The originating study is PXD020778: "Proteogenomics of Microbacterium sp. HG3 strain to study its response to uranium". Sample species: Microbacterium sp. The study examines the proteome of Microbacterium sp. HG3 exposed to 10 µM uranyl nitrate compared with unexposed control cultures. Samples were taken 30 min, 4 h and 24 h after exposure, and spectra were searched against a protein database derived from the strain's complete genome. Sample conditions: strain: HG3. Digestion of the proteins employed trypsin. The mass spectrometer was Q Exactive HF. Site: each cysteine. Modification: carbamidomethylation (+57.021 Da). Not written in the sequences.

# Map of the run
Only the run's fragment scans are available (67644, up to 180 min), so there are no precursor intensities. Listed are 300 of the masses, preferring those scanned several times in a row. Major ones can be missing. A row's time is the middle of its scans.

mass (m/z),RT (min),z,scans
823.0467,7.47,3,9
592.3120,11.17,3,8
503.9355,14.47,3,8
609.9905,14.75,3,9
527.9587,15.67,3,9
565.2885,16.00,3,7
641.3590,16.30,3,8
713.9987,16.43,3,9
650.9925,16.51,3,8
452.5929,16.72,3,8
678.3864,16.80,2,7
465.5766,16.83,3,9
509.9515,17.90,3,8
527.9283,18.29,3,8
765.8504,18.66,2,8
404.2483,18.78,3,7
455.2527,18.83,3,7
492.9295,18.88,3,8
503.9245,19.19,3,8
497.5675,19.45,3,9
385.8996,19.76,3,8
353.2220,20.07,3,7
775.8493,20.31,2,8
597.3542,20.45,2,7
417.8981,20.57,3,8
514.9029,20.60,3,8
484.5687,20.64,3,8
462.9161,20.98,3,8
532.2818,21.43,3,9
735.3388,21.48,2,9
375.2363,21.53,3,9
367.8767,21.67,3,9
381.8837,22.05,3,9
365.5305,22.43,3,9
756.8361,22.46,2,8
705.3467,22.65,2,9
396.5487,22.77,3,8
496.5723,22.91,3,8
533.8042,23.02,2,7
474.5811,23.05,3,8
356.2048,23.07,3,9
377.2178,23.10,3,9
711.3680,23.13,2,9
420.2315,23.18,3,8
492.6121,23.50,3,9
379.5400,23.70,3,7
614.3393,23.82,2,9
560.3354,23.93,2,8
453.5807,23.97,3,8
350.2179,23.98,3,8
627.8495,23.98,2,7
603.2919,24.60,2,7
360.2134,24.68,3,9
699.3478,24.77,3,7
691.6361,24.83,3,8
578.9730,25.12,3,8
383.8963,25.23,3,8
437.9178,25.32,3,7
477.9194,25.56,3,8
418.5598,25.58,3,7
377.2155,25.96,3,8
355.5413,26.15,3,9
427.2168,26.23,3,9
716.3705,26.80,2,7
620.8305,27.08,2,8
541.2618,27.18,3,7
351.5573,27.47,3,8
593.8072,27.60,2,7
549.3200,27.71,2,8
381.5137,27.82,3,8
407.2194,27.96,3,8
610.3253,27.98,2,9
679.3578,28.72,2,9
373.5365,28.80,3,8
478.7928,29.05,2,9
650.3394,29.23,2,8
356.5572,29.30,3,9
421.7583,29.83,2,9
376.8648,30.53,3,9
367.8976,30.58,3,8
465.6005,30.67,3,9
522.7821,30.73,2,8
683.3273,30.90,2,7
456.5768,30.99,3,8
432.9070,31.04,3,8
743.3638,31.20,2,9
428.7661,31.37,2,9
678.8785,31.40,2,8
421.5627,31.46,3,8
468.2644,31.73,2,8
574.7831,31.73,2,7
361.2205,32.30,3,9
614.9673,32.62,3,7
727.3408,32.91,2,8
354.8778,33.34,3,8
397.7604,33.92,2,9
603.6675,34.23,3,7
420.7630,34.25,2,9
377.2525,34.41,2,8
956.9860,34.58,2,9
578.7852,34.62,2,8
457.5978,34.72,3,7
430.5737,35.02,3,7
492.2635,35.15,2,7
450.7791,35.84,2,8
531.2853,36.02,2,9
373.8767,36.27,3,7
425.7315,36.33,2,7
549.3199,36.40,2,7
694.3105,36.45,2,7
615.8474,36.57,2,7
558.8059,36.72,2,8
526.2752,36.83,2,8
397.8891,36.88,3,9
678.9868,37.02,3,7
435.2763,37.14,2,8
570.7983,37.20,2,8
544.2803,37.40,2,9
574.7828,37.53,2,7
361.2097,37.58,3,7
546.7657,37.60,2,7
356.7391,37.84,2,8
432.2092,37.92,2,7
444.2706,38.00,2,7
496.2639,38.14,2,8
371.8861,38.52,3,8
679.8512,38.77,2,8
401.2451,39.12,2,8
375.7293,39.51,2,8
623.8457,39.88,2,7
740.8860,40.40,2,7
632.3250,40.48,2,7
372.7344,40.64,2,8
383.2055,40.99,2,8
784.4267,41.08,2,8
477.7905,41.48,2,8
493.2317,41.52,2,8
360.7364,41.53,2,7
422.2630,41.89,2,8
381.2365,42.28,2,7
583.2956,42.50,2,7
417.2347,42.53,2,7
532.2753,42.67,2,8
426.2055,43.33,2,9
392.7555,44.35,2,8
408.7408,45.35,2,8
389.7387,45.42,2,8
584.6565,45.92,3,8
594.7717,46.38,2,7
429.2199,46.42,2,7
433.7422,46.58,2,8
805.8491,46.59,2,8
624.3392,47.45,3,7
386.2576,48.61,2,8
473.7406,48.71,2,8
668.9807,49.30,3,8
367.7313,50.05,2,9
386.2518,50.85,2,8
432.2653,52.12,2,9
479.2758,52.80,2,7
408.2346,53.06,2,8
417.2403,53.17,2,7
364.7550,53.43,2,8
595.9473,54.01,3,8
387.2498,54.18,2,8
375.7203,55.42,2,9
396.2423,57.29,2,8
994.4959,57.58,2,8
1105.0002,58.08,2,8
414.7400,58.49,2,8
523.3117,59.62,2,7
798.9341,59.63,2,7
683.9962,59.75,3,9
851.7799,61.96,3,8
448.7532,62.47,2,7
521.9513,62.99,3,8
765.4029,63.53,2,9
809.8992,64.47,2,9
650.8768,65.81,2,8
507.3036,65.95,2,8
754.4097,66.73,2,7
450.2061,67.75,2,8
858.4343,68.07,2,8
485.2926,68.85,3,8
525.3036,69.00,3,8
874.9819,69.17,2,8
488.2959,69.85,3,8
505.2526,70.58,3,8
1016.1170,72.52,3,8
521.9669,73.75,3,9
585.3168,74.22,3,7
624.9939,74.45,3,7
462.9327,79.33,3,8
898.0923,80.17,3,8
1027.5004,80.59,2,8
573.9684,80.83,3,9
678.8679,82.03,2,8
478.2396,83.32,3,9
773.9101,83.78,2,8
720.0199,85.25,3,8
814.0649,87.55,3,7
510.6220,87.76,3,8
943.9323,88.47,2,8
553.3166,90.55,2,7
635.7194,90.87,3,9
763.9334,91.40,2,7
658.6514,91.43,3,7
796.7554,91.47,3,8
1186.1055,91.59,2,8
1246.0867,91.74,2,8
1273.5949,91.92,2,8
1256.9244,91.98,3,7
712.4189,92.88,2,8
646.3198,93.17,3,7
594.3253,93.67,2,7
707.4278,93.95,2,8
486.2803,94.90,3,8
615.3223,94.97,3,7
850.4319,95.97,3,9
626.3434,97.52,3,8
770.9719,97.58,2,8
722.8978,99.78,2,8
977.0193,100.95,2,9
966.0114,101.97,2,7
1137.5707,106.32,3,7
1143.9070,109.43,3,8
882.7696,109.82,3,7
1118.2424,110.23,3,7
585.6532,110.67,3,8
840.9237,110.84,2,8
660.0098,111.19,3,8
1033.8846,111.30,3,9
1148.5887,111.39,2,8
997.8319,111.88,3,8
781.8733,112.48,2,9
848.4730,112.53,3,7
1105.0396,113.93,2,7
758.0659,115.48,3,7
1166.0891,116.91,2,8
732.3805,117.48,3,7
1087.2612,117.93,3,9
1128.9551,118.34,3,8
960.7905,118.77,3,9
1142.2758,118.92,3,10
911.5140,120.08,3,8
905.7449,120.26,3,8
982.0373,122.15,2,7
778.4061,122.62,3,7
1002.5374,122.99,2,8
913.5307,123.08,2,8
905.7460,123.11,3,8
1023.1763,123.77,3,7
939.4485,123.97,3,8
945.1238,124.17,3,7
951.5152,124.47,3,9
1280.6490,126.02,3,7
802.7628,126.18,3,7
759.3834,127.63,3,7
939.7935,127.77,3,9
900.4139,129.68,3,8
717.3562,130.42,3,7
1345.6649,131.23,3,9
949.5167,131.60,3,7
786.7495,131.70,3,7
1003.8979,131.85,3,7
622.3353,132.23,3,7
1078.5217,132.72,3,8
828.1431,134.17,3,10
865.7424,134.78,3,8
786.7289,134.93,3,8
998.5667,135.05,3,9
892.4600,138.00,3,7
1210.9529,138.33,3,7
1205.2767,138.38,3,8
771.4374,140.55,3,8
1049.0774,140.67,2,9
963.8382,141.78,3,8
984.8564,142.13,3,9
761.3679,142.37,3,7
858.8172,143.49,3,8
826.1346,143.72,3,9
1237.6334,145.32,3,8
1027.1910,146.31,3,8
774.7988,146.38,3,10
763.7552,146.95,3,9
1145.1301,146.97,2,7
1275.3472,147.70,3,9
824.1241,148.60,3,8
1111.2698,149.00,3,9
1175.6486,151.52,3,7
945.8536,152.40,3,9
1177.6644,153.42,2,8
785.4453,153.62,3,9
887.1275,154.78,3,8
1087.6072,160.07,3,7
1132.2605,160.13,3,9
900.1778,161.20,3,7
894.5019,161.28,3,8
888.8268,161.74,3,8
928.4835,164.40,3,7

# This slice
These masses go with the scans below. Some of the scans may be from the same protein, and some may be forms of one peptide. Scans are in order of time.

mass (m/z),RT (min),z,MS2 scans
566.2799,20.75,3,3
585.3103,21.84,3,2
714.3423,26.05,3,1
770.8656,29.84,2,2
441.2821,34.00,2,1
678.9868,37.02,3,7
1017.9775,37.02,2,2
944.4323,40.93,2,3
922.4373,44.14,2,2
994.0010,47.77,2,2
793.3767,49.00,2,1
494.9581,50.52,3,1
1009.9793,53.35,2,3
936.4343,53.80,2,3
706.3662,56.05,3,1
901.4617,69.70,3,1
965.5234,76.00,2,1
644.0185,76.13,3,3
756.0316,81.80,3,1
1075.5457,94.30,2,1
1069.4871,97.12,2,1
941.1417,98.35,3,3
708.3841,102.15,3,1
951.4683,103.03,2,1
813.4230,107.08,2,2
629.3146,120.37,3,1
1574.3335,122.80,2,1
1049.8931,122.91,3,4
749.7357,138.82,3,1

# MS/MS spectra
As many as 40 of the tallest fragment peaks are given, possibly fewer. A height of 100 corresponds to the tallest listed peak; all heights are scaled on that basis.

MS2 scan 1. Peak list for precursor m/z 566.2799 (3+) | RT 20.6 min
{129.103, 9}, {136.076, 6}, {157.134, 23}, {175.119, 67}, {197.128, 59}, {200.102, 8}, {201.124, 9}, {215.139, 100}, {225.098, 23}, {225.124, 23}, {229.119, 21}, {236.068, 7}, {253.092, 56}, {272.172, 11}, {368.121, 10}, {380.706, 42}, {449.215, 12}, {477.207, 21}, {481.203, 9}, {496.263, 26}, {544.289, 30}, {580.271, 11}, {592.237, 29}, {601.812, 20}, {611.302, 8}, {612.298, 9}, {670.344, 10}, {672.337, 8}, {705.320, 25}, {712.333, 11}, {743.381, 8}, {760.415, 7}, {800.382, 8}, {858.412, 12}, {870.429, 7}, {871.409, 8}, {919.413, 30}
Shortlist:
1. ELDHDLVDAQETRR | good
Source protein: DNA topoisomerase 1 (topA_1, A0A4Y4B4J7, Microbacterium maritypicum)
Matched peaks: 175.119 [y_1], 200.102 [internal AQ], 201.124 [internal LD-CO], 215.139 [a_2], 225.098 [internal DH-CO], 225.124 [b_2-H2O], 229.119 [internal LD], 253.092 [internal DH], 368.121 [internal DHD], 380.706 [y_6++], 477.207 [b_4-H2O], 481.203 [internal LDHD], 544.289 [y_9++], 592.237 [b_5-H2O], 601.812 [y_10++], 670.344 [y_11++], 672.337 [y_5-NH3], 705.320 [b_6-H2O], 743.381 [y_6-NH3], 760.415 [y_6], 858.412 [y_7-NH3], 919.413 [b_8-H2O]

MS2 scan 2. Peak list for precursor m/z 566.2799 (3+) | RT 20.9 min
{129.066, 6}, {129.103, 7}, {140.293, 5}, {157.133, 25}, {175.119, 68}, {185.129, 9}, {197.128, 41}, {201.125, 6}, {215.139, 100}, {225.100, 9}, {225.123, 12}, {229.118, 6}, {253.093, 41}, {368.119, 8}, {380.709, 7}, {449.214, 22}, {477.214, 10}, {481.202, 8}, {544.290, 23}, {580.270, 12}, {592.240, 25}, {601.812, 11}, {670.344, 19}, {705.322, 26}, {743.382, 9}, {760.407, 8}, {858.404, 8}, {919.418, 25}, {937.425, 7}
Same precursor as scan 1 and at about the same time. Recurring here: that scan's y_1, y_6, y_6++, y_9++, y_10++ and y_11++.
Shortlist:
1. ELDHDLVDAQETRR | good
Source protein: DNA topoisomerase 1 (topA_1, A0A4Y4B4J7, Microbacterium maritypicum)
Matched peaks: 175.119 [y_1], 201.125 [internal LD-CO], 215.139 [a_2], 225.100 [internal DH-CO], 225.123 [b_2-H2O], 229.118 [internal LD], 253.093 [internal DH], 368.119 [internal DHD], 380.709 [y_6++], 477.214 [b_4-H2O], 481.202 [internal LDHD], 544.290 [y_9++], 592.240 [b_5-H2O], 601.812 [y_10++], 670.344 [y_11++], 705.322 [b_6-H2O], 743.382 [y_6-NH3], 760.407 [y_6], 858.404 [y_7-NH3], 919.418 [b_8-H2O], 937.425 [b_8]

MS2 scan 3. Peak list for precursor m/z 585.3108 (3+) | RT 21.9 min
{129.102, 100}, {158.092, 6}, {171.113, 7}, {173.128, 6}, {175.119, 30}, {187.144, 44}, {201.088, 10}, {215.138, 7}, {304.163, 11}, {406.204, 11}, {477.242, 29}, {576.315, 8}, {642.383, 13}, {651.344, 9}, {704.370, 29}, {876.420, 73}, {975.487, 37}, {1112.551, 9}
Shortlist:
1. KSLAELHVGDQVASGSR | firm
Matched peaks: 158.092 [y_1-NH3], 171.113 [internal VA], 175.119 [y_1], 201.088 [internal AE], 406.204 [y_4], 477.242 [y_5], 576.315 [y_6], 642.383 [b_6], 704.370 [y_7], 876.420 [y_9], 975.487 [y_10], 1112.551 [y_11]

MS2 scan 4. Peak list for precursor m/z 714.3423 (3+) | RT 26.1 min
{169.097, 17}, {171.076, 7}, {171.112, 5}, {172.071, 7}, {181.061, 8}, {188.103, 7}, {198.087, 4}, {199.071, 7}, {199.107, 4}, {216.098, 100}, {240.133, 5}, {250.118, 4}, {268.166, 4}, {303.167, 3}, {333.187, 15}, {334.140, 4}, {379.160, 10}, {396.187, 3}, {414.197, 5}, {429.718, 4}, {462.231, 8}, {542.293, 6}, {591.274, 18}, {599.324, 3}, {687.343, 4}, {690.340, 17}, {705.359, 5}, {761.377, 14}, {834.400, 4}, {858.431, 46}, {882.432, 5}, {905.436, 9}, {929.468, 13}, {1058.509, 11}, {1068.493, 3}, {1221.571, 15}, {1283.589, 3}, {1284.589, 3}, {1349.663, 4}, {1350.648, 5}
Shortlist:
1. TNYPTSQKYEAPAVEETRG | firm
Matched peaks: 169.097 [internal AP], 171.112 [internal AV], 188.103 [a_2], 198.087 [b_2-H2O], 199.071 [b_2-NH3], 199.107 [internal PT], 216.098 [b_2], 240.133 [internal APA], 268.166 [internal PAV], 333.187 [y_3], 379.160 [b_3], 414.197 [internal PTSQ], 429.718 [y_8++], 462.231 [y_4], 542.293 [internal PTSQK], 591.274 [y_5], 690.340 [y_6], 705.359 [internal PTSQKY], 761.377 [y_7], 858.431 [y_8], 929.468 [y_9], 1058.509 [y_10], 1221.571 [y_11], 1283.589 [b_11], 1284.589 [b_11 M+1], 1349.663 [y_12]

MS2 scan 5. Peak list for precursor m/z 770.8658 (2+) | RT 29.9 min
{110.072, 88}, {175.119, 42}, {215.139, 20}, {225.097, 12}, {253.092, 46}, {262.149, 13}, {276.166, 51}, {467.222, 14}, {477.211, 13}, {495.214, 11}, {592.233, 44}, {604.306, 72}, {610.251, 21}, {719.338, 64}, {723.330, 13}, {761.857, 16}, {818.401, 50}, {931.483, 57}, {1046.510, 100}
Shortlist:
1. ELDHDLVDAQETR | firm
Source protein: DNA topoisomerase 1 (topA_1, A0A4Y4B4J7, Microbacterium maritypicum)
Matched peaks: 110.072 [immonium H], 175.119 [y_1], 215.139 [a_2], 225.097 [internal DH-CO], 253.092 [internal DH], 276.166 [y_2], 467.222 [a_4], 477.211 [b_4-H2O], 495.214 [b_4], 592.233 [b_5-H2O], 604.306 [y_5], 610.251 [b_5], 719.338 [y_6], 723.330 [b_6], 761.857 [p-H2O++], 818.401 [y_7], 931.483 [y_8], 1046.510 [y_9]

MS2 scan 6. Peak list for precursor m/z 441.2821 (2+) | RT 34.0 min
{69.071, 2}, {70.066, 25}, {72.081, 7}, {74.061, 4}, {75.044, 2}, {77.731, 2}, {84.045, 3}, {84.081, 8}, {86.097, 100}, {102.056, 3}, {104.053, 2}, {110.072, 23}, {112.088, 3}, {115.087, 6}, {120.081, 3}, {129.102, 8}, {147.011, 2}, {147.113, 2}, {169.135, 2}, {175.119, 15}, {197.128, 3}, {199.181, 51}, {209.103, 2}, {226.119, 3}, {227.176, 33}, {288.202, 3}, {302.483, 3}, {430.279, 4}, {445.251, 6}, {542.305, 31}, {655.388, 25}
Shortlist:
1. IILPQAAR | good
Source protein: Amino acid ABC transporter permease (NMQ05_14235, A0ACD4B3L4, Microbacterium maritypicum)
Matched peaks: 70.066 [immonium P], 84.045 [immonium Q-NH3], 86.097 [immonium L/I], 112.088 [immonium R-NH3], 175.119 [y_1], 199.181 [a_2], 226.119 [internal PQ], 227.176 [b_2], 445.251 [y_4], 542.305 [y_5], 655.388 [y_6]

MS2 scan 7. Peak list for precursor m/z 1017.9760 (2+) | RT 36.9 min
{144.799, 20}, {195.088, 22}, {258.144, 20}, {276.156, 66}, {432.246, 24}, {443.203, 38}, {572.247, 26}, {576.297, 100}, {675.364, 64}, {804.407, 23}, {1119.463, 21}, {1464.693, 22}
Shortlist:
1. TFGHENM(+15.99)GEVIEVGSGVEK | good
Matched peaks: 195.088 [internal GH], 258.144 [y_2-H2O], 276.156 [y_2], 432.246 [y_4], 443.203 [b_4], 572.247 [b_5], 576.297 [y_6], 675.364 [y_7], 804.407 [y_8]

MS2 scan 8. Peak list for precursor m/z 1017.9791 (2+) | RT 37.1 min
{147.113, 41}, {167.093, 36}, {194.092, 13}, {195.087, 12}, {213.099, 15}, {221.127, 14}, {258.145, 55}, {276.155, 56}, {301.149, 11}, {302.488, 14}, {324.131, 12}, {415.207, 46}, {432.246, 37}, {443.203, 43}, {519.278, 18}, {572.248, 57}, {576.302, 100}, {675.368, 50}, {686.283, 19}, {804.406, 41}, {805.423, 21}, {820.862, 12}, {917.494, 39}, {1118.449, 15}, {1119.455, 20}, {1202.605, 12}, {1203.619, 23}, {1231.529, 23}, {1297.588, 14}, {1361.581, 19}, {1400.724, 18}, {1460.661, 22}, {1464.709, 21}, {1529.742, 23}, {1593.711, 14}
The same precursor as scan 7 and at about the same time. Recurring here: scan 7's b_4, b_5, y_2, y_4, y_6, y_7 and y_8.
Shortlist:
1. TFGHENM(+15.99)GEVIEVGSGVEK | firm
Matched peaks: 147.113 [y_1], 167.093 [internal GH-CO], 195.087 [internal GH], 221.127 [a_2], 258.145 [y_2-H2O], 276.155 [y_2], 301.149 [internal VGSG], 324.131 [internal GHE], 415.207 [a_4], 432.246 [y_4], 443.203 [b_4], 519.278 [y_5], 572.248 [b_5], 576.302 [y_6], 675.368 [y_7], 686.283 [b_6], 804.406 [y_8], 917.494 [y_9], 1118.449 [b_10], 1119.455 [b_10 M+1], 1202.605 [y_12], 1231.529 [b_11]

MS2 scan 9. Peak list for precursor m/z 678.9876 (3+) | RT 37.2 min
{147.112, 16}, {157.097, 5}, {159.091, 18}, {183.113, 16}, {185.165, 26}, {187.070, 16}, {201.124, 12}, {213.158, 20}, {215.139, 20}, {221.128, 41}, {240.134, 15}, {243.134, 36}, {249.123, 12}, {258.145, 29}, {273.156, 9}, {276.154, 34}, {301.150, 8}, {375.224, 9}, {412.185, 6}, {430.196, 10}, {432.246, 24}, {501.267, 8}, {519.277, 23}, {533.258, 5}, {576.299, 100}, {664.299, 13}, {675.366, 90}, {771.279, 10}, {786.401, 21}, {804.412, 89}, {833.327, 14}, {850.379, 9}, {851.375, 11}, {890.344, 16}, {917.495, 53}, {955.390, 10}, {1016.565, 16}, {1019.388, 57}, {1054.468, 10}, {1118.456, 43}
Same neutral mass as scan 8, at another charge and at about the same time. Recurring here: scan 8's y_1, y_2, y_4, y_5, y_6, y_7, y_8 and y_9.
Shortlist:
1. TFGHENM(+15.99)GEVIEVGSGVEK | firm
Matched peaks: 147.112 [y_1], 157.097 [internal VG], 185.165 [internal VI-CO], 187.070 [internal GE], 213.158 [internal VI], 215.139 [internal IE-CO], 221.128 [a_2], 243.134 [internal IE], 249.123 [b_2], 258.145 [y_2-H2O], 276.154 [y_2], 301.150 [internal VGSG], 375.224 [y_3], 432.246 [y_4], 501.267 [y_5-H2O], 519.277 [y_5], 576.299 [y_6], 675.366 [y_7], 786.401 [y_8-H2O], 804.412 [y_8], 833.327 [b_7], 890.344 [b_8], 917.495 [y_9], 955.390 [b_9-CH4SO], 1016.565 [y_10], 1019.388 [b_9], 1118.456 [b_10]

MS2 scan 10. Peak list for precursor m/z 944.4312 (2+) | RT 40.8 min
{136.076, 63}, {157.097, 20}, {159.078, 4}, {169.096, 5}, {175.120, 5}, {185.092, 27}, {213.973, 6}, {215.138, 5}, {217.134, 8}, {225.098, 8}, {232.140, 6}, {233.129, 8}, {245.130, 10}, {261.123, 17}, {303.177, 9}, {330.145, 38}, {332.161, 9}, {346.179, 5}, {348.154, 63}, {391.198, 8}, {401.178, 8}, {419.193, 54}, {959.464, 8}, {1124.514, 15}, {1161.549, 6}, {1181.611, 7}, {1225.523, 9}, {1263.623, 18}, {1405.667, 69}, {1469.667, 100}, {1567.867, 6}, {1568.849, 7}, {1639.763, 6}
Shortlist:
1. SPYAPFTTSTM(+15.99)QQEAGR | good
Source protein: DNA topoisomerase 1 (topA_1, A0A4Y4B4J7, Microbacterium maritypicum)
Matched peaks: 136.076 [immonium Y], 157.097 [a_2], 169.096 [internal AP], 175.120 [y_1], 185.092 [b_2], 217.134 [internal PF-CO], 232.140 [y_2], 233.129 [internal PY-CO], 245.130 [internal PF], 261.123 [internal PY], 303.177 [y_3], 330.145 [b_3-H2O], 332.161 [internal PYA], 346.179 [internal PFT], 348.154 [b_3], 391.198 [a_4], 401.178 [b_4-H2O], 419.193 [b_4], 1161.549 [y_11-CH4SO], 1405.667 [y_13-CH4SO], 1469.667 [y_13], 1639.763 [y_15-CH4SO]

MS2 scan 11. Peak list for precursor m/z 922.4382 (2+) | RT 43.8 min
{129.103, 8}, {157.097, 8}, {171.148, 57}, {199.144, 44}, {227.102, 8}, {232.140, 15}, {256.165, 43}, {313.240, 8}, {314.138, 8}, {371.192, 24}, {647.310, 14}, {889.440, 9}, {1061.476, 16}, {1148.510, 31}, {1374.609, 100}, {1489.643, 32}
Shortlist:
1. VVGVDPESGDEITAQN(+0.98)GR | good
Source protein: DNA topoisomerase 1 (topA_1, A0A4Y4B4J7, Microbacterium maritypicum)
Matched peaks: 129.103 [internal VG-CO], 157.097 [internal VG], 171.148 [a_2], 199.144 [b_2], 227.102 [internal PE], 232.140 [y_2], 256.165 [b_3], 371.192 [internal VGVD], 647.310 [y_6], 889.440 [y_8], 1061.476 [y_10], 1148.510 [y_11], 1374.609 [y_13], 1489.643 [y_14]

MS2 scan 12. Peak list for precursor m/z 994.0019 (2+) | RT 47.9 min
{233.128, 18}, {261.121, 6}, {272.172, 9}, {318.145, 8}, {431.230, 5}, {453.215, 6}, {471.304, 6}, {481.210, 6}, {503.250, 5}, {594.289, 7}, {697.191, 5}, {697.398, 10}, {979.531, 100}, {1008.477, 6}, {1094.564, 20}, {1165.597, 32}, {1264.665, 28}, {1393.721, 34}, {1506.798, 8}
Shortlist:
1. YGPYLEVADPANPEAKPR | firm
Source protein: DNA topoisomerase 1 (topA_1, A0A4Y4B4J7, Microbacterium maritypicum)
Matched peaks: 233.128 [internal PY-CO], 261.121 [internal PY], 272.172 [y_2], 318.145 [b_3], 431.230 [internal GPYL], 453.215 [a_4], 471.304 [y_4], 481.210 [b_4], 503.250 [internal PYLE], 594.289 [b_5], 697.398 [y_6], 979.531 [y_9], 1008.477 [b_9], 1094.564 [y_10], 1165.597 [y_11], 1264.665 [y_12], 1393.721 [y_13], 1506.798 [y_14]

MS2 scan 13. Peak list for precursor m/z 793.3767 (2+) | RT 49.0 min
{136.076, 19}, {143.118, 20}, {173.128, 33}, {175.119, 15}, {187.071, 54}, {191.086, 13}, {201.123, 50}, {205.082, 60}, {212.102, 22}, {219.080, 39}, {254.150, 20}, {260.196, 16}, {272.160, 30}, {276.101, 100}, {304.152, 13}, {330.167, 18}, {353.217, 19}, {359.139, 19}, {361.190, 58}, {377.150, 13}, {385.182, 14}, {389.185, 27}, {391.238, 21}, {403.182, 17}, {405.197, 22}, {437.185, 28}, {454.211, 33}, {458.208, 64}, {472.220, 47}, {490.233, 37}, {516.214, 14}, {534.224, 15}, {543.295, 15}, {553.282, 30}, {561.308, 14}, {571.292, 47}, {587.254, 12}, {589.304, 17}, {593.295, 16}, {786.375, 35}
Shortlist: no reliable match

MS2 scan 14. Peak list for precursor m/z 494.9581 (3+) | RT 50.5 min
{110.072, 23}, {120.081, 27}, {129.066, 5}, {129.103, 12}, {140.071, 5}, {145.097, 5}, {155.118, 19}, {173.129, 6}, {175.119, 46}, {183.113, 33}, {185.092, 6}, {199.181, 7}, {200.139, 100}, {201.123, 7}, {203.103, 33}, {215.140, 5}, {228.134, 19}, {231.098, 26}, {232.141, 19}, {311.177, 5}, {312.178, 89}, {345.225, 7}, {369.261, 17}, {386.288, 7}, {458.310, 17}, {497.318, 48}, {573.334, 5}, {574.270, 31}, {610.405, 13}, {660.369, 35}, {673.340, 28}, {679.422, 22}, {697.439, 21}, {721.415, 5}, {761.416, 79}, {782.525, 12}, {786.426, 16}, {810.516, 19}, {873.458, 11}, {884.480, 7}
Shortlist:
1. RIVQISLVFDHR | fair
2. RIVQLSLVFDHR | speculative
Matched peaks for the leading candidate: 110.072 [immonium H], 120.081 [immonium F], 173.129 [internal IS-CO], 175.119 [y_1], 183.113 [internal IS-H2O], 201.123 [internal IS], 312.178 [y_2], 369.261 [b_3], 497.318 [b_4], 574.270 [y_4], 610.405 [b_5], 673.340 [y_5], 679.422 [b_6-H2O], 697.439 [b_6], 782.525 [a_7], 786.426 [y_6], 810.516 [b_7], 873.458 [y_7]
Further peaks fit a co-eluting peptide: NLTSDLIGR (2+), giving 228.134 [b_2], 232.141 [y_2], 345.225 [y_3], 458.310 [y_4], 573.334 [y_5], 660.369 [y_6], 761.416 [y_7]

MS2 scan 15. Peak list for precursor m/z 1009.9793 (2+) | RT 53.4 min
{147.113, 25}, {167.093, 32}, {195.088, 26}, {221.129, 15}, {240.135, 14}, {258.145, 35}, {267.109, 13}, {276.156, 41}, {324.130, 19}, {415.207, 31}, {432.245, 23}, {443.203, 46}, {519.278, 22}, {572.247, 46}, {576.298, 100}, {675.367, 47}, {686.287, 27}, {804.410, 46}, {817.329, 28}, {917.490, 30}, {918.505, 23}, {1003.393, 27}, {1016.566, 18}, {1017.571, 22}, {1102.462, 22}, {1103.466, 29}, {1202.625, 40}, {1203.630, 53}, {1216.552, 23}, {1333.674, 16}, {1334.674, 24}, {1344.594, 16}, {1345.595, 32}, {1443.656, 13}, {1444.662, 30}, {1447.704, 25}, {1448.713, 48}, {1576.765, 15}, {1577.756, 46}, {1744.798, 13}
Relative to scan 7, this peptide measures about 15.99 Da lighter. Recurring here: that scan's b_4, b_5, y_2, y_4, y_6, y_7 and y_8.
Shortlist:
1. TFGHENMGEVIEVGSGVEK | firm
Matched peaks: 147.113 [y_1], 167.093 [internal GH-CO], 195.088 [internal GH], 221.129 [a_2], 258.145 [y_2-H2O], 267.109 [internal HE], 276.156 [y_2], 324.130 [internal GHE], 415.207 [a_4], 432.245 [y_4], 443.203 [b_4], 519.278 [y_5], 572.247 [b_5], 576.298 [y_6], 675.367 [y_7], 686.287 [b_6], 804.410 [y_8], 817.329 [b_7], 917.490 [y_9], 1003.393 [b_9], 1016.566 [y_10], 1017.571 [y_10 M+1], 1102.462 [b_10], 1103.466 [b_10 M+1], 1202.625 [y_12], 1203.630 [y_12 M+1], 1333.674 [y_13], 1334.674 [y_13 M+1], 1344.594 [b_12], 1443.656 [b_13], 1447.704 [y_14], 1576.765 [y_15]

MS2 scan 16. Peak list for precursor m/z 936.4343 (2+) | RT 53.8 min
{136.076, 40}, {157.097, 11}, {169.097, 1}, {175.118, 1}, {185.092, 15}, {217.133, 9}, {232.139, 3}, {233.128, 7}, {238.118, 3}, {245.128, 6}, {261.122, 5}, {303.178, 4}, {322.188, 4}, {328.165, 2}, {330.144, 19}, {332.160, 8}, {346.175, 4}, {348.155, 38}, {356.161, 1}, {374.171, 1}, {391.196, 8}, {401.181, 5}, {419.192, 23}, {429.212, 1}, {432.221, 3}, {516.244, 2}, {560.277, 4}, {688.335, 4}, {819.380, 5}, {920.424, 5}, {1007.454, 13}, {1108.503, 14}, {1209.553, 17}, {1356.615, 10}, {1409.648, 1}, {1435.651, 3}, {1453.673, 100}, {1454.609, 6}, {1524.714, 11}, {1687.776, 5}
Compared with scan 10, the neutral mass is about 15.99 Da lighter. Recurring here: that scan's b_2, b_3, b_4, y_1, y_2 and y_3. Shifted by that mass: scan 10's y_13 to 1453.673.
Shortlist:
1. SPYAPFTTSTMQQEAGR | firm
Source protein: DNA topoisomerase 1 (topA_1, A0A4Y4B4J7, Microbacterium maritypicum)
Matched peaks: 136.076 [immonium Y], 157.097 [a_2], 169.097 [internal AP], 175.118 [y_1], 185.092 [b_2], 217.133 [internal PF-CO], 232.139 [y_2], 233.128 [internal PY-CO], 245.128 [internal PF], 261.122 [internal PY], 303.178 [y_3], 328.165 [internal PFT-H2O], 330.144 [b_3-H2O], 332.160 [internal PYA], 346.175 [internal PFT], 348.155 [b_3], 391.196 [a_4], 401.181 [b_4-H2O], 419.192 [b_4], 429.212 [internal PYAP], 432.221 [y_4], 516.244 [b_5], 560.277 [y_5], 688.335 [y_6], 819.380 [y_7], 920.424 [y_8], 1007.454 [y_9], 1108.503 [y_10], 1209.553 [y_11], 1356.615 [y_12], 1435.651 [y_13-H2O], 1453.673 [y_13], 1524.714 [y_14], 1687.776 [y_15]

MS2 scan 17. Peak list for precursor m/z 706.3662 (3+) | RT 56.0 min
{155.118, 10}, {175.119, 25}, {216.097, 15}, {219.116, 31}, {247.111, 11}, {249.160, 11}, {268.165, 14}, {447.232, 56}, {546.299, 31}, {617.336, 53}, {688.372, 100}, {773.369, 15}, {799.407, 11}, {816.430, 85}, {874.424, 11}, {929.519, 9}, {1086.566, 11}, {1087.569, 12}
Shortlist:
1. M(+15.99)VFHEITKDAIQAAVGNTR | firm
Source protein: DNA topoisomerase 1 (topA_1, A0A4Y4B4J7, Microbacterium maritypicum)
Matched peaks: 175.119 [y_1], 216.097 [internal NT], 219.116 [a_2], 247.111 [b_2], 447.232 [y_4], 546.299 [y_5], 617.336 [y_6], 688.372 [y_7], 773.369 [b_6], 799.407 [y_8-NH3], 816.430 [y_8], 929.519 [y_9]

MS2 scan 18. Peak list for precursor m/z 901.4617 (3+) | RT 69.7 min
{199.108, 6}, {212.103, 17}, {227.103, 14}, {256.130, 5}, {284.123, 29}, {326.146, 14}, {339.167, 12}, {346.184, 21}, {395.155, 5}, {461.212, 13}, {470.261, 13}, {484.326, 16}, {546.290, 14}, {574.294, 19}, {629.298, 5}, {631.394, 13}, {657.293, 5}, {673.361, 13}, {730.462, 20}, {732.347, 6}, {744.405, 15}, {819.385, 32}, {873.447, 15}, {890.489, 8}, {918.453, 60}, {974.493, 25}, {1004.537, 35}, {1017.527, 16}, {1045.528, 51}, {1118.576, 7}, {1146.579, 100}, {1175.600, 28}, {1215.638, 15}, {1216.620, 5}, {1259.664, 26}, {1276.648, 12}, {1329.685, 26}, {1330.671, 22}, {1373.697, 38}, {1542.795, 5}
Shortlist:
1. TRLIFVCNPNNPTGTVVSADELER | firm
Matched peaks: 199.108 [internal PT], 212.103 [internal NP], 256.130 [internal PTG], 326.146 [internal NPN], 484.326 [b_4], 546.290 [y_4], 631.394 [b_5], 730.462 [b_6], 732.347 [y_6], 819.385 [y_7], 890.489 [b_7], 918.453 [y_8], 1004.537 [b_8], 1017.527 [y_9], 1118.576 [y_10], 1175.600 [y_11], 1215.638 [b_10], 1276.648 [y_12], 1329.685 [b_11], 1373.697 [y_13]
Further peaks fit a co-eluting peptide: MEGPEITATEAVLDNGR (2+), giving 346.184 [y_3], 461.212 [y_4], 574.294 [y_5], 657.293 [b_6], 673.361 [y_6], 744.405 [y_7], 873.447 [y_8], 974.493 [y_9], 1045.528 [y_10], 1146.579 [y_11], 1259.664 [y_12]

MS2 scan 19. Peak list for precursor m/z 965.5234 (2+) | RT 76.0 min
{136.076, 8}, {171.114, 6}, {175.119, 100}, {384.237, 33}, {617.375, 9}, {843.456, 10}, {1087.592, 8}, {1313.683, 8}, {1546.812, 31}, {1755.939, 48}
Shortlist:
1. GIGRPSTFASIPETILDR | good
Source protein: DNA topoisomerase 1 (topA_1, A0A4Y4B4J7, Microbacterium maritypicum)
Matched peaks: 171.114 [b_2], 175.119 [y_1], 384.237 [b_4], 843.456 [y_7], 1087.592 [b_11], 1313.683 [b_13], 1546.812 [y_14], 1755.939 [b_17]

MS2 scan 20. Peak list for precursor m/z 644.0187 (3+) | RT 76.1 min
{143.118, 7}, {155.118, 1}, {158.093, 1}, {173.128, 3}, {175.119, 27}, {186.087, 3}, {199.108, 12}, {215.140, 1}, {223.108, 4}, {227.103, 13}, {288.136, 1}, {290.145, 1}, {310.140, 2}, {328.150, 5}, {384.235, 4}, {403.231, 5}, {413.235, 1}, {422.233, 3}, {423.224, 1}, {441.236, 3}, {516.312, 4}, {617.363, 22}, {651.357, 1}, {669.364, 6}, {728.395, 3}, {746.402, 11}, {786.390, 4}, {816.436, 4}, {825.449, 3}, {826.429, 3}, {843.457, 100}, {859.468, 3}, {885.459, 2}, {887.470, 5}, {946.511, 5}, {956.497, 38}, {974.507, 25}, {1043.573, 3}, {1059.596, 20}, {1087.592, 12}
The same neutral mass as scan 19, at another charge and at about the same time. Recurring here: that scan's b_4, b_11, y_1 and y_7.
Shortlist:
1. GIGRPSTFASIPETILDR | firm
Source protein: DNA topoisomerase 1 (topA_1, A0A4Y4B4J7, Microbacterium maritypicum)
Matched peaks: 143.118 [a_2], 158.093 [y_1-NH3], 175.119 [y_1], 199.108 [internal PE-CO], 215.140 [internal TI], 227.103 [internal PE], 290.145 [y_2], 310.140 [internal PET-H2O], 328.150 [internal PET], 384.235 [b_4], 403.231 [y_3], 422.233 [y_7++], 441.236 [internal IPET], 516.312 [y_4], 617.363 [y_5], 651.357 [b_7-H2O], 669.364 [b_7], 728.395 [y_6-H2O], 746.402 [y_6], 816.436 [b_8], 825.449 [y_7-H2O], 826.429 [y_7-NH3], 843.457 [y_7], 887.470 [b_9], 946.511 [a_10], 956.497 [b_10-H2O], 974.507 [b_10], 1043.573 [y_9], 1059.596 [a_11], 1087.592 [b_11]

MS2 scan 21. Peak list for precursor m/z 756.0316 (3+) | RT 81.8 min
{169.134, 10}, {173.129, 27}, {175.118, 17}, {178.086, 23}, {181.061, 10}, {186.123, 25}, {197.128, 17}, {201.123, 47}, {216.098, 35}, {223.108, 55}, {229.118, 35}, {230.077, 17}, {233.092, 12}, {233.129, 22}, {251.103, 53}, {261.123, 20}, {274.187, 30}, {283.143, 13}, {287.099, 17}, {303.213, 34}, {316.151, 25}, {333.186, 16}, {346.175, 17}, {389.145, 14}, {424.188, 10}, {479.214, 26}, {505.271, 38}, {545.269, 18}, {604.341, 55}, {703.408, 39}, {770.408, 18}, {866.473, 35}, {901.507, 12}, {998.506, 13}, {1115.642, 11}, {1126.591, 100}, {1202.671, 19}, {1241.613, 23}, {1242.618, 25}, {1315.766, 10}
Shortlist:
1. YSIDIDNGFDPYYVVSDRK | good
Source protein: DNA topoisomerase 1 (topA_1, A0A4Y4B4J7, Microbacterium maritypicum)
Matched peaks: 173.129 [internal SI-CO], 201.123 [internal SI], 223.108 [a_2], 229.118 [internal ID], 230.077 [internal DN], 233.092 [b_2-H2O], 233.129 [internal PY-CO], 251.103 [b_2], 261.123 [internal PY], 287.099 [internal DNG], 303.213 [y_2], 316.151 [internal SID], 346.175 [b_3-H2O], 424.188 [internal PYY], 479.214 [b_4], 505.271 [y_4], 604.341 [y_5], 703.408 [y_6], 866.473 [y_7], 1126.591 [y_9], 1241.613 [y_10], 1242.618 [y_10 M+1]

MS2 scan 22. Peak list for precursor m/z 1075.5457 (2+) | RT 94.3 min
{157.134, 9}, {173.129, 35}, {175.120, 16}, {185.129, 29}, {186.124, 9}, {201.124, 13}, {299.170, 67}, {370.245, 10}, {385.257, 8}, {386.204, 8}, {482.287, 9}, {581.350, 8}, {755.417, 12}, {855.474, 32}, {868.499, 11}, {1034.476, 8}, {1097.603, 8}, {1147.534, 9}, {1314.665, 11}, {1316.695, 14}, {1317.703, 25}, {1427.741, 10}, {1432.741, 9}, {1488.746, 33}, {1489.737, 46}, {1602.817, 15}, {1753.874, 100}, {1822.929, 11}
Shortlist:
1. SIQGYLGDGYEVLSSVGHIR | good
Source protein: DNA topoisomerase 1 (topA_1, A0A4Y4B4J7, Microbacterium maritypicum)
Matched peaks: 173.129 [a_2], 175.120 [y_1], 201.124 [b_2], 386.204 [b_4], 482.287 [y_4], 581.350 [y_5], 755.417 [y_7], 868.499 [y_8], 1316.695 [y_12], 1488.746 [y_14], 1489.737 [y_14 M+1]
Further peaks fit a co-eluting peptide: ALNVPNDLEAMQPEPFPLR (2+), giving 185.129 [b_2], 299.170 [b_3], 385.257 [y_3], 855.474 [y_7], 1427.741 [y_12]

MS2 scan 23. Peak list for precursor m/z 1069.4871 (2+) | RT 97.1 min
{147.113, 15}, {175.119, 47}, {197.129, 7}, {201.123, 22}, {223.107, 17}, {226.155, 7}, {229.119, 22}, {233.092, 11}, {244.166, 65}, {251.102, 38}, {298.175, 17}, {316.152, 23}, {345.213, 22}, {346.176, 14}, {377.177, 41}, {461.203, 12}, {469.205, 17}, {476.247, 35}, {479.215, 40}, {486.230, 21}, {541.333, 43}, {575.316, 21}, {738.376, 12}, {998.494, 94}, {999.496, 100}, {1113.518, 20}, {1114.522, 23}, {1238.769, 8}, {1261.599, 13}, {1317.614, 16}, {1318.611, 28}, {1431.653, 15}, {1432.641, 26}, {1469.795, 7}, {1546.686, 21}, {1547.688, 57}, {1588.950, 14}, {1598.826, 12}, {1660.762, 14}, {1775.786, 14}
Compared with scan 21, the neutral mass is about 128.11 Da lighter. The peaks in common include that scan's b_2 and b_4. Shifted by that mass: that scan's y_7 to 738.376 (y_6 here), y_9 to 998.494 (y_8 here), y_10 to 1113.518 (y_9 here).
Shortlist:
1. YSIDIDNGFDPYYVVSDR | firm
Source protein: DNA topoisomerase 1 (topA_1, A0A4Y4B4J7, Microbacterium maritypicum)
Matched peaks: 175.119 [y_1], 201.123 [internal SI], 223.107 [a_2], 229.119 [internal ID], 233.092 [b_2-H2O], 251.102 [b_2], 316.152 [internal SID], 346.176 [b_3-H2O], 377.177 [y_3], 461.203 [b_4-H2O], 476.247 [y_4], 479.215 [b_4], 575.316 [y_5], 738.376 [y_6], 998.494 [y_8], 999.496 [y_8 M+1], 1113.518 [y_9], 1114.522 [y_9 M+1], 1317.614 [y_11], 1431.653 [y_12], 1546.686 [y_13]

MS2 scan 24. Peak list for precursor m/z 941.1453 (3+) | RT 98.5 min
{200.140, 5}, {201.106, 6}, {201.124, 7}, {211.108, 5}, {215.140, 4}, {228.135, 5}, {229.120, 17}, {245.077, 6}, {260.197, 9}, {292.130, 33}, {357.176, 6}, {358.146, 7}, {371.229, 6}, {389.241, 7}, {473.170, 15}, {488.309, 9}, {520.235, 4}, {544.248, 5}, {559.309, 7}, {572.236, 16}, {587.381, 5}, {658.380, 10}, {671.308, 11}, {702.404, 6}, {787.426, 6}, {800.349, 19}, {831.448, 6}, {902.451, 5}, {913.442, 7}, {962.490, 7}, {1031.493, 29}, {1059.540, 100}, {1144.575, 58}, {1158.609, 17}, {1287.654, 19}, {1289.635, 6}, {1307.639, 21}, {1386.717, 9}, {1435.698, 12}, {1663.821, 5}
Shortlist:
1. KSTLEVEDEIYQVEVPMEDVVEIK | firm
Matched peaks: 200.140 [internal QV-CO], 201.124 [internal EV-CO], 211.108 [internal EV-H2O], 215.140 [internal TL], 228.135 [internal QV], 229.120 [internal EV], 245.077 [internal ED], 260.197 [y_2], 292.130 [internal YQ], 357.176 [internal QVE], 358.146 [internal PME], 371.229 [y_3-H2O], 389.241 [y_3], 473.170 [internal PMED], 488.309 [y_4], 559.309 [b_5], 572.236 [internal PMEDV], 587.381 [y_5], 658.380 [b_6], 671.308 [internal PMEDVV], 702.404 [y_6], 787.426 [b_7], 831.448 [y_7], 902.451 [b_8], 962.490 [y_8], 1031.493 [b_9], 1059.540 [y_9], 1144.575 [b_10], 1158.609 [y_10], 1287.654 [y_11], 1289.635 [b_11-H2O], 1307.639 [b_11], 1386.717 [y_12], 1435.698 [b_12], 1663.821 [b_14]

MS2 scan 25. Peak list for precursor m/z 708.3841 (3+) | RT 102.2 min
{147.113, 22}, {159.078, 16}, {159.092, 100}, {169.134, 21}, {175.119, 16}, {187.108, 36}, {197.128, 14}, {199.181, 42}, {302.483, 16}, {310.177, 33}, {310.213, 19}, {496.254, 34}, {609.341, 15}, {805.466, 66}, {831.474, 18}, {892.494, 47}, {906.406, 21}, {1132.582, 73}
Shortlist:
1. ILDRLYGWDVSPVLWYK | firm
Source protein: DNA topoisomerase 1 (topA_1, A0A4Y4B4J7, Microbacterium maritypicum)
Matched peaks: 147.113 [y_1], 159.092 [immonium W], 169.134 [internal PV-CO], 187.108 [internal VS], 197.128 [internal PV], 199.181 [a_2], 310.177 [y_2], 310.213 [internal PVL], 496.254 [y_3], 609.341 [y_4], 805.466 [y_6], 831.474 [b_7], 892.494 [y_7], 1132.582 [b_9]

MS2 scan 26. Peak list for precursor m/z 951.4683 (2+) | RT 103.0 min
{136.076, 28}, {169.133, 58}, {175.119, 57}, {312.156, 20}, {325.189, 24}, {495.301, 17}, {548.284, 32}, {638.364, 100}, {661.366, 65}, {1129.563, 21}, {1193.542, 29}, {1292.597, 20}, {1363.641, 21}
Shortlist:
1. VDPVQAVLDETM(+15.99)GLGADR | good
Matched peaks: 175.119 [y_1], 312.156 [b_3], 1193.542 [y_11], 1292.597 [y_12], 1363.641 [y_13]

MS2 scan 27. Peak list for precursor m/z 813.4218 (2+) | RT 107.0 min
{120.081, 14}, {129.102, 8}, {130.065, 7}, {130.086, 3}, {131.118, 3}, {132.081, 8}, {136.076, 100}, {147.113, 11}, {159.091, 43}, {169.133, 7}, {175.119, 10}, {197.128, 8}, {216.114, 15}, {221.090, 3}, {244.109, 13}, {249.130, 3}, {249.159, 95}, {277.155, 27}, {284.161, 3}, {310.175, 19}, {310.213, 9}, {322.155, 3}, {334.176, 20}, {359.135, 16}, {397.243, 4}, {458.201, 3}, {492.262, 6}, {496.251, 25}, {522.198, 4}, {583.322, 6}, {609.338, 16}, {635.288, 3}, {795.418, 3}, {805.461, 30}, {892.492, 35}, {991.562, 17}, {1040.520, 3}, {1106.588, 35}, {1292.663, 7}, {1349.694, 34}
Against scan 25, this peptide measures about 497.30 Da lighter. Shared peaks include that scan's y_1, y_2, y_3, y_4, y_6 and y_7. Shifted by that mass: that scan's b_7 to 334.176 (b_3 here), b_9 to 635.288 (b_5 here).
Shortlist:
1. LYGWDVSPVLWYK | firm
Source protein: DNA topoisomerase 1 (topA_1, A0A4Y4B4J7, Microbacterium maritypicum)
Matched peaks: 129.102 [y_1-H2O], 130.086 [y_1-NH3], 136.076 [immonium Y], 147.113 [y_1], 159.091 [immonium W], 169.133 [internal PV-CO], 197.128 [internal PV], 216.114 [internal GW-CO], 221.090 [internal YG], 244.109 [internal GW], 249.159 [a_2], 277.155 [b_2], 284.161 [internal VSP], 310.175 [y_2], 310.213 [internal PVL], 334.176 [b_3], 359.135 [internal GWD], 397.243 [internal SPVL], 458.201 [internal GWDV], 496.251 [y_3], 522.198 [internal YGWD], 609.338 [y_4], 635.288 [b_5], 805.461 [y_6], 892.492 [y_7], 991.562 [y_8], 1106.588 [y_9], 1292.663 [y_10], 1349.694 [y_11]

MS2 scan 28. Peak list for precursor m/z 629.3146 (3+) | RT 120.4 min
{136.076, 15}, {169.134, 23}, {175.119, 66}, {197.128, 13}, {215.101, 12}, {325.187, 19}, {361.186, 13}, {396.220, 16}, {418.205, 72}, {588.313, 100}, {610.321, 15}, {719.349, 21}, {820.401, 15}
Shortlist:
1. VDPVQAVLDETMGLGADR | good
Matched peaks: 169.134 [internal PV-CO], 175.119 [y_1], 197.128 [internal PV], 215.101 [b_2], 325.187 [internal PVQ], 361.186 [y_3], 418.205 [y_4], 588.313 [y_6], 610.321 [b_6], 719.349 [y_7], 820.401 [y_8]

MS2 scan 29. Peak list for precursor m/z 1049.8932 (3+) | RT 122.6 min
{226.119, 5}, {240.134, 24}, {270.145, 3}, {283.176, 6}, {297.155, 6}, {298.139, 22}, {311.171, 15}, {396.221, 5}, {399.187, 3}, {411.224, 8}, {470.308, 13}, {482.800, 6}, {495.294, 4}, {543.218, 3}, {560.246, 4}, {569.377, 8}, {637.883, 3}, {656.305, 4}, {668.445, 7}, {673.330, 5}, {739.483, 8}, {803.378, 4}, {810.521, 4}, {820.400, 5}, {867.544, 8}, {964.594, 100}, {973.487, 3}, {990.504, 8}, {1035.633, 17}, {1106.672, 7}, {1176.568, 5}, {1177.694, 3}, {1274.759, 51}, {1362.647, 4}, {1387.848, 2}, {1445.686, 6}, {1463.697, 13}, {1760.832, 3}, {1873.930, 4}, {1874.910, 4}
Shortlist:
1. AGGPNYLFGLGEWTPAELPAAAPGAAVVPVVR | firm
Matched peaks: 226.119 [internal APG], 240.134 [internal PAA], 270.145 [internal TPA], 297.155 [internal AAPG], 298.139 [internal PAE], 311.171 [internal PAAA], 396.221 [internal PGAAV], 399.187 [internal TPAE], 411.224 [internal PAEL], 470.308 [y_4], 482.800 [y_10++], 495.294 [internal PGAAVV], 543.218 [b_6-NH3], 560.246 [b_6], 569.377 [y_5], 637.883 [y_14++], 656.305 [b_7-NH3], 668.445 [y_6], 673.330 [b_7], 739.483 [y_7], 803.378 [b_8-NH3], 810.521 [y_8], 820.400 [b_8], 867.544 [y_9], 964.594 [y_10], 973.487 [b_10-NH3], 990.504 [b_10], 1035.633 [y_11], 1106.672 [y_12], 1176.568 [b_12], 1274.759 [y_14], 1362.647 [b_13], 1387.848 [y_15], 1445.686 [b_14-H2O], 1463.697 [b_14], 1760.832 [b_17]

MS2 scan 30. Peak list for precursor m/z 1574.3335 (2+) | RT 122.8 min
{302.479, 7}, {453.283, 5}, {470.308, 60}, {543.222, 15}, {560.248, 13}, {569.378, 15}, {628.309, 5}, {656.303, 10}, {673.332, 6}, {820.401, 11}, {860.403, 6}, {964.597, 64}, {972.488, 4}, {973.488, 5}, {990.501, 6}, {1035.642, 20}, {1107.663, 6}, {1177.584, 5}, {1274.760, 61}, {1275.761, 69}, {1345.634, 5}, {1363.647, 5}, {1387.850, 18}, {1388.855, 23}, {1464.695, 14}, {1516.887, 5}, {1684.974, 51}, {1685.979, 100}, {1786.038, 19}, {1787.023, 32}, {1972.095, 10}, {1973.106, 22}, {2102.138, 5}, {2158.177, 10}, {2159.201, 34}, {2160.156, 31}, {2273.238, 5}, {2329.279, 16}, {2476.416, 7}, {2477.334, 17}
Same neutral mass as scan 29, in a different charge state and at about the same time. Recurring here: scan 29's b_8, b_10, y_4, y_5, y_10, y_11, y_14 and y_15.
Shortlist:
1. AGGPNYLFGLGEWTPAELPAAAPGAAVVPVVR | good
Matched peaks: 453.283 [y_4-NH3], 470.308 [y_4], 543.222 [b_6-NH3], 560.248 [b_6], 569.378 [y_5], 656.303 [b_7-NH3], 673.332 [b_7], 820.401 [b_8], 860.403 [b_9-NH3], 964.597 [y_10], 972.488 [b_10-H2O], 973.488 [b_10-NH3], 990.501 [b_10], 1035.642 [y_11], 1274.760 [y_14], 1275.761 [y_14 M+1], 1345.634 [b_13-NH3], 1387.850 [y_15], 1388.855 [y_15 M+1], 1516.887 [y_16], 1684.974 [y_18], 1685.979 [y_18 M+1], 1786.038 [y_19], 1972.095 [y_20], 1973.106 [y_20 M+1], 2158.177 [y_22]

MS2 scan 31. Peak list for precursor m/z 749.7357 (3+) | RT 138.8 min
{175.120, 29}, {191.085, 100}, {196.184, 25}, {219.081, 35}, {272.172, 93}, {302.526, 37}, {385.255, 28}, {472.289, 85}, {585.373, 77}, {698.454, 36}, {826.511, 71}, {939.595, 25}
Shortlist:
1. SMSVDEIDLDTALRLLSLPR as its M+3 isotope | good
Source protein: DNA topoisomerase 1 (topA_1, A0A4Y4B4J7, Microbacterium maritypicum)
Matched peaks: 175.120 [y_1], 191.085 [a_2], 219.081 [b_2], 272.172 [y_2], 385.255 [y_3], 472.289 [y_4], 585.373 [y_5], 698.454 [y_6]

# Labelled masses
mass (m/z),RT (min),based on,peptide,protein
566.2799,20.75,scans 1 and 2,ELDHDLVDAQETRR,DNA topoisomerase 1 (A0A4Y4B4J7)
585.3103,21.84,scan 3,KSLAELHVGDQVASGSR,-
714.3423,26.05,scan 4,TNYPTSQKYEAPAVEETRG,-
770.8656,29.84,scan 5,ELDHDLVDAQETR,DNA topoisomerase 1 (A0A4Y4B4J7)
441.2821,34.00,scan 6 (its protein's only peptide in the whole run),IILPQAAR,Amino acid ABC transporter permease (A0ACD4B3L4) (rests on one peptide)
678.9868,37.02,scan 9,TFGHENM(+15.99)GEVIEVGSGVEK,-
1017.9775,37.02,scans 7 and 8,TFGHENM(+15.99)GEVIEVGSGVEK,-
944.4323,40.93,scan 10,SPYAPFTTSTM(+15.99)QQEAGR,DNA topoisomerase 1 (A0A4Y4B4J7)
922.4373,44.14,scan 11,VVGVDPESGDEITAQN(+0.98)GR,DNA topoisomerase 1 (A0A4Y4B4J7)
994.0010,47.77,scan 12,YGPYLEVADPANPEAKPR,DNA topoisomerase 1 (A0A4Y4B4J7)
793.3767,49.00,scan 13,unknown,-
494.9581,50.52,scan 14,RIVQISLVFDHR (I or L uncertain),-
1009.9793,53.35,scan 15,TFGHENMGEVIEVGSGVEK,-
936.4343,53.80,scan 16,SPYAPFTTSTMQQEAGR,DNA topoisomerase 1 (A0A4Y4B4J7)
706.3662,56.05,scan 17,M(+15.99)VFHEITKDAIQAAVGNTR,DNA topoisomerase 1 (A0A4Y4B4J7)
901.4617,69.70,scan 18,TRLIFVCNPNNPTGTVVSADELER,-
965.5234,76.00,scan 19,GIGRPSTFASIPETILDR,DNA topoisomerase 1 (A0A4Y4B4J7)
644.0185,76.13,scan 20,GIGRPSTFASIPETILDR,DNA topoisomerase 1 (A0A4Y4B4J7)
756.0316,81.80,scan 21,YSIDIDNGFDPYYVVSDRK,DNA topoisomerase 1 (A0A4Y4B4J7)
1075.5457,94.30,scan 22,SIQGYLGDGYEVLSSVGHIR,DNA topoisomerase 1 (A0A4Y4B4J7)
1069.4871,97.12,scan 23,YSIDIDNGFDPYYVVSDR,DNA topoisomerase 1 (A0A4Y4B4J7)
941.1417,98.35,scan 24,KSTLEVEDEIYQVEVPMEDVVEIK,-
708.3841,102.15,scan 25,ILDRLYGWDVSPVLWYK,DNA topoisomerase 1 (A0A4Y4B4J7)
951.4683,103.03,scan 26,VDPVQAVLDETM(+15.99)GLGADR,-
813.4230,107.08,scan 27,LYGWDVSPVLWYK,DNA topoisomerase 1 (A0A4Y4B4J7)
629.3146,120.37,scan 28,VDPVQAVLDETMGLGADR,-
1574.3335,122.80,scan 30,AGGPNYLFGLGEWTPAELPAAAPGAAVVPVVR,-
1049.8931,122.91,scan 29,AGGPNYLFGLGEWTPAELPAAAPGAAVVPVVR,-
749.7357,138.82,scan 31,SMSVDEIDLDTALRLLSLPR as its M+3 isotope,DNA topoisomerase 1 (A0A4Y4B4J7)

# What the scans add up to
- Scans 1, 2, 5, 10, 11, 12, 16, 17, 19, 20, 21, 22, 23, 25, 27 and 31: 13 peptides of DNA topoisomerase 1 (topA_1, A0A4Y4B4J7, Microbacterium maritypicum). These scans cover residues 18-37, 56-74, 121-170, 279-295, 504-521, 622-639 and 737-774 of its 953 residues.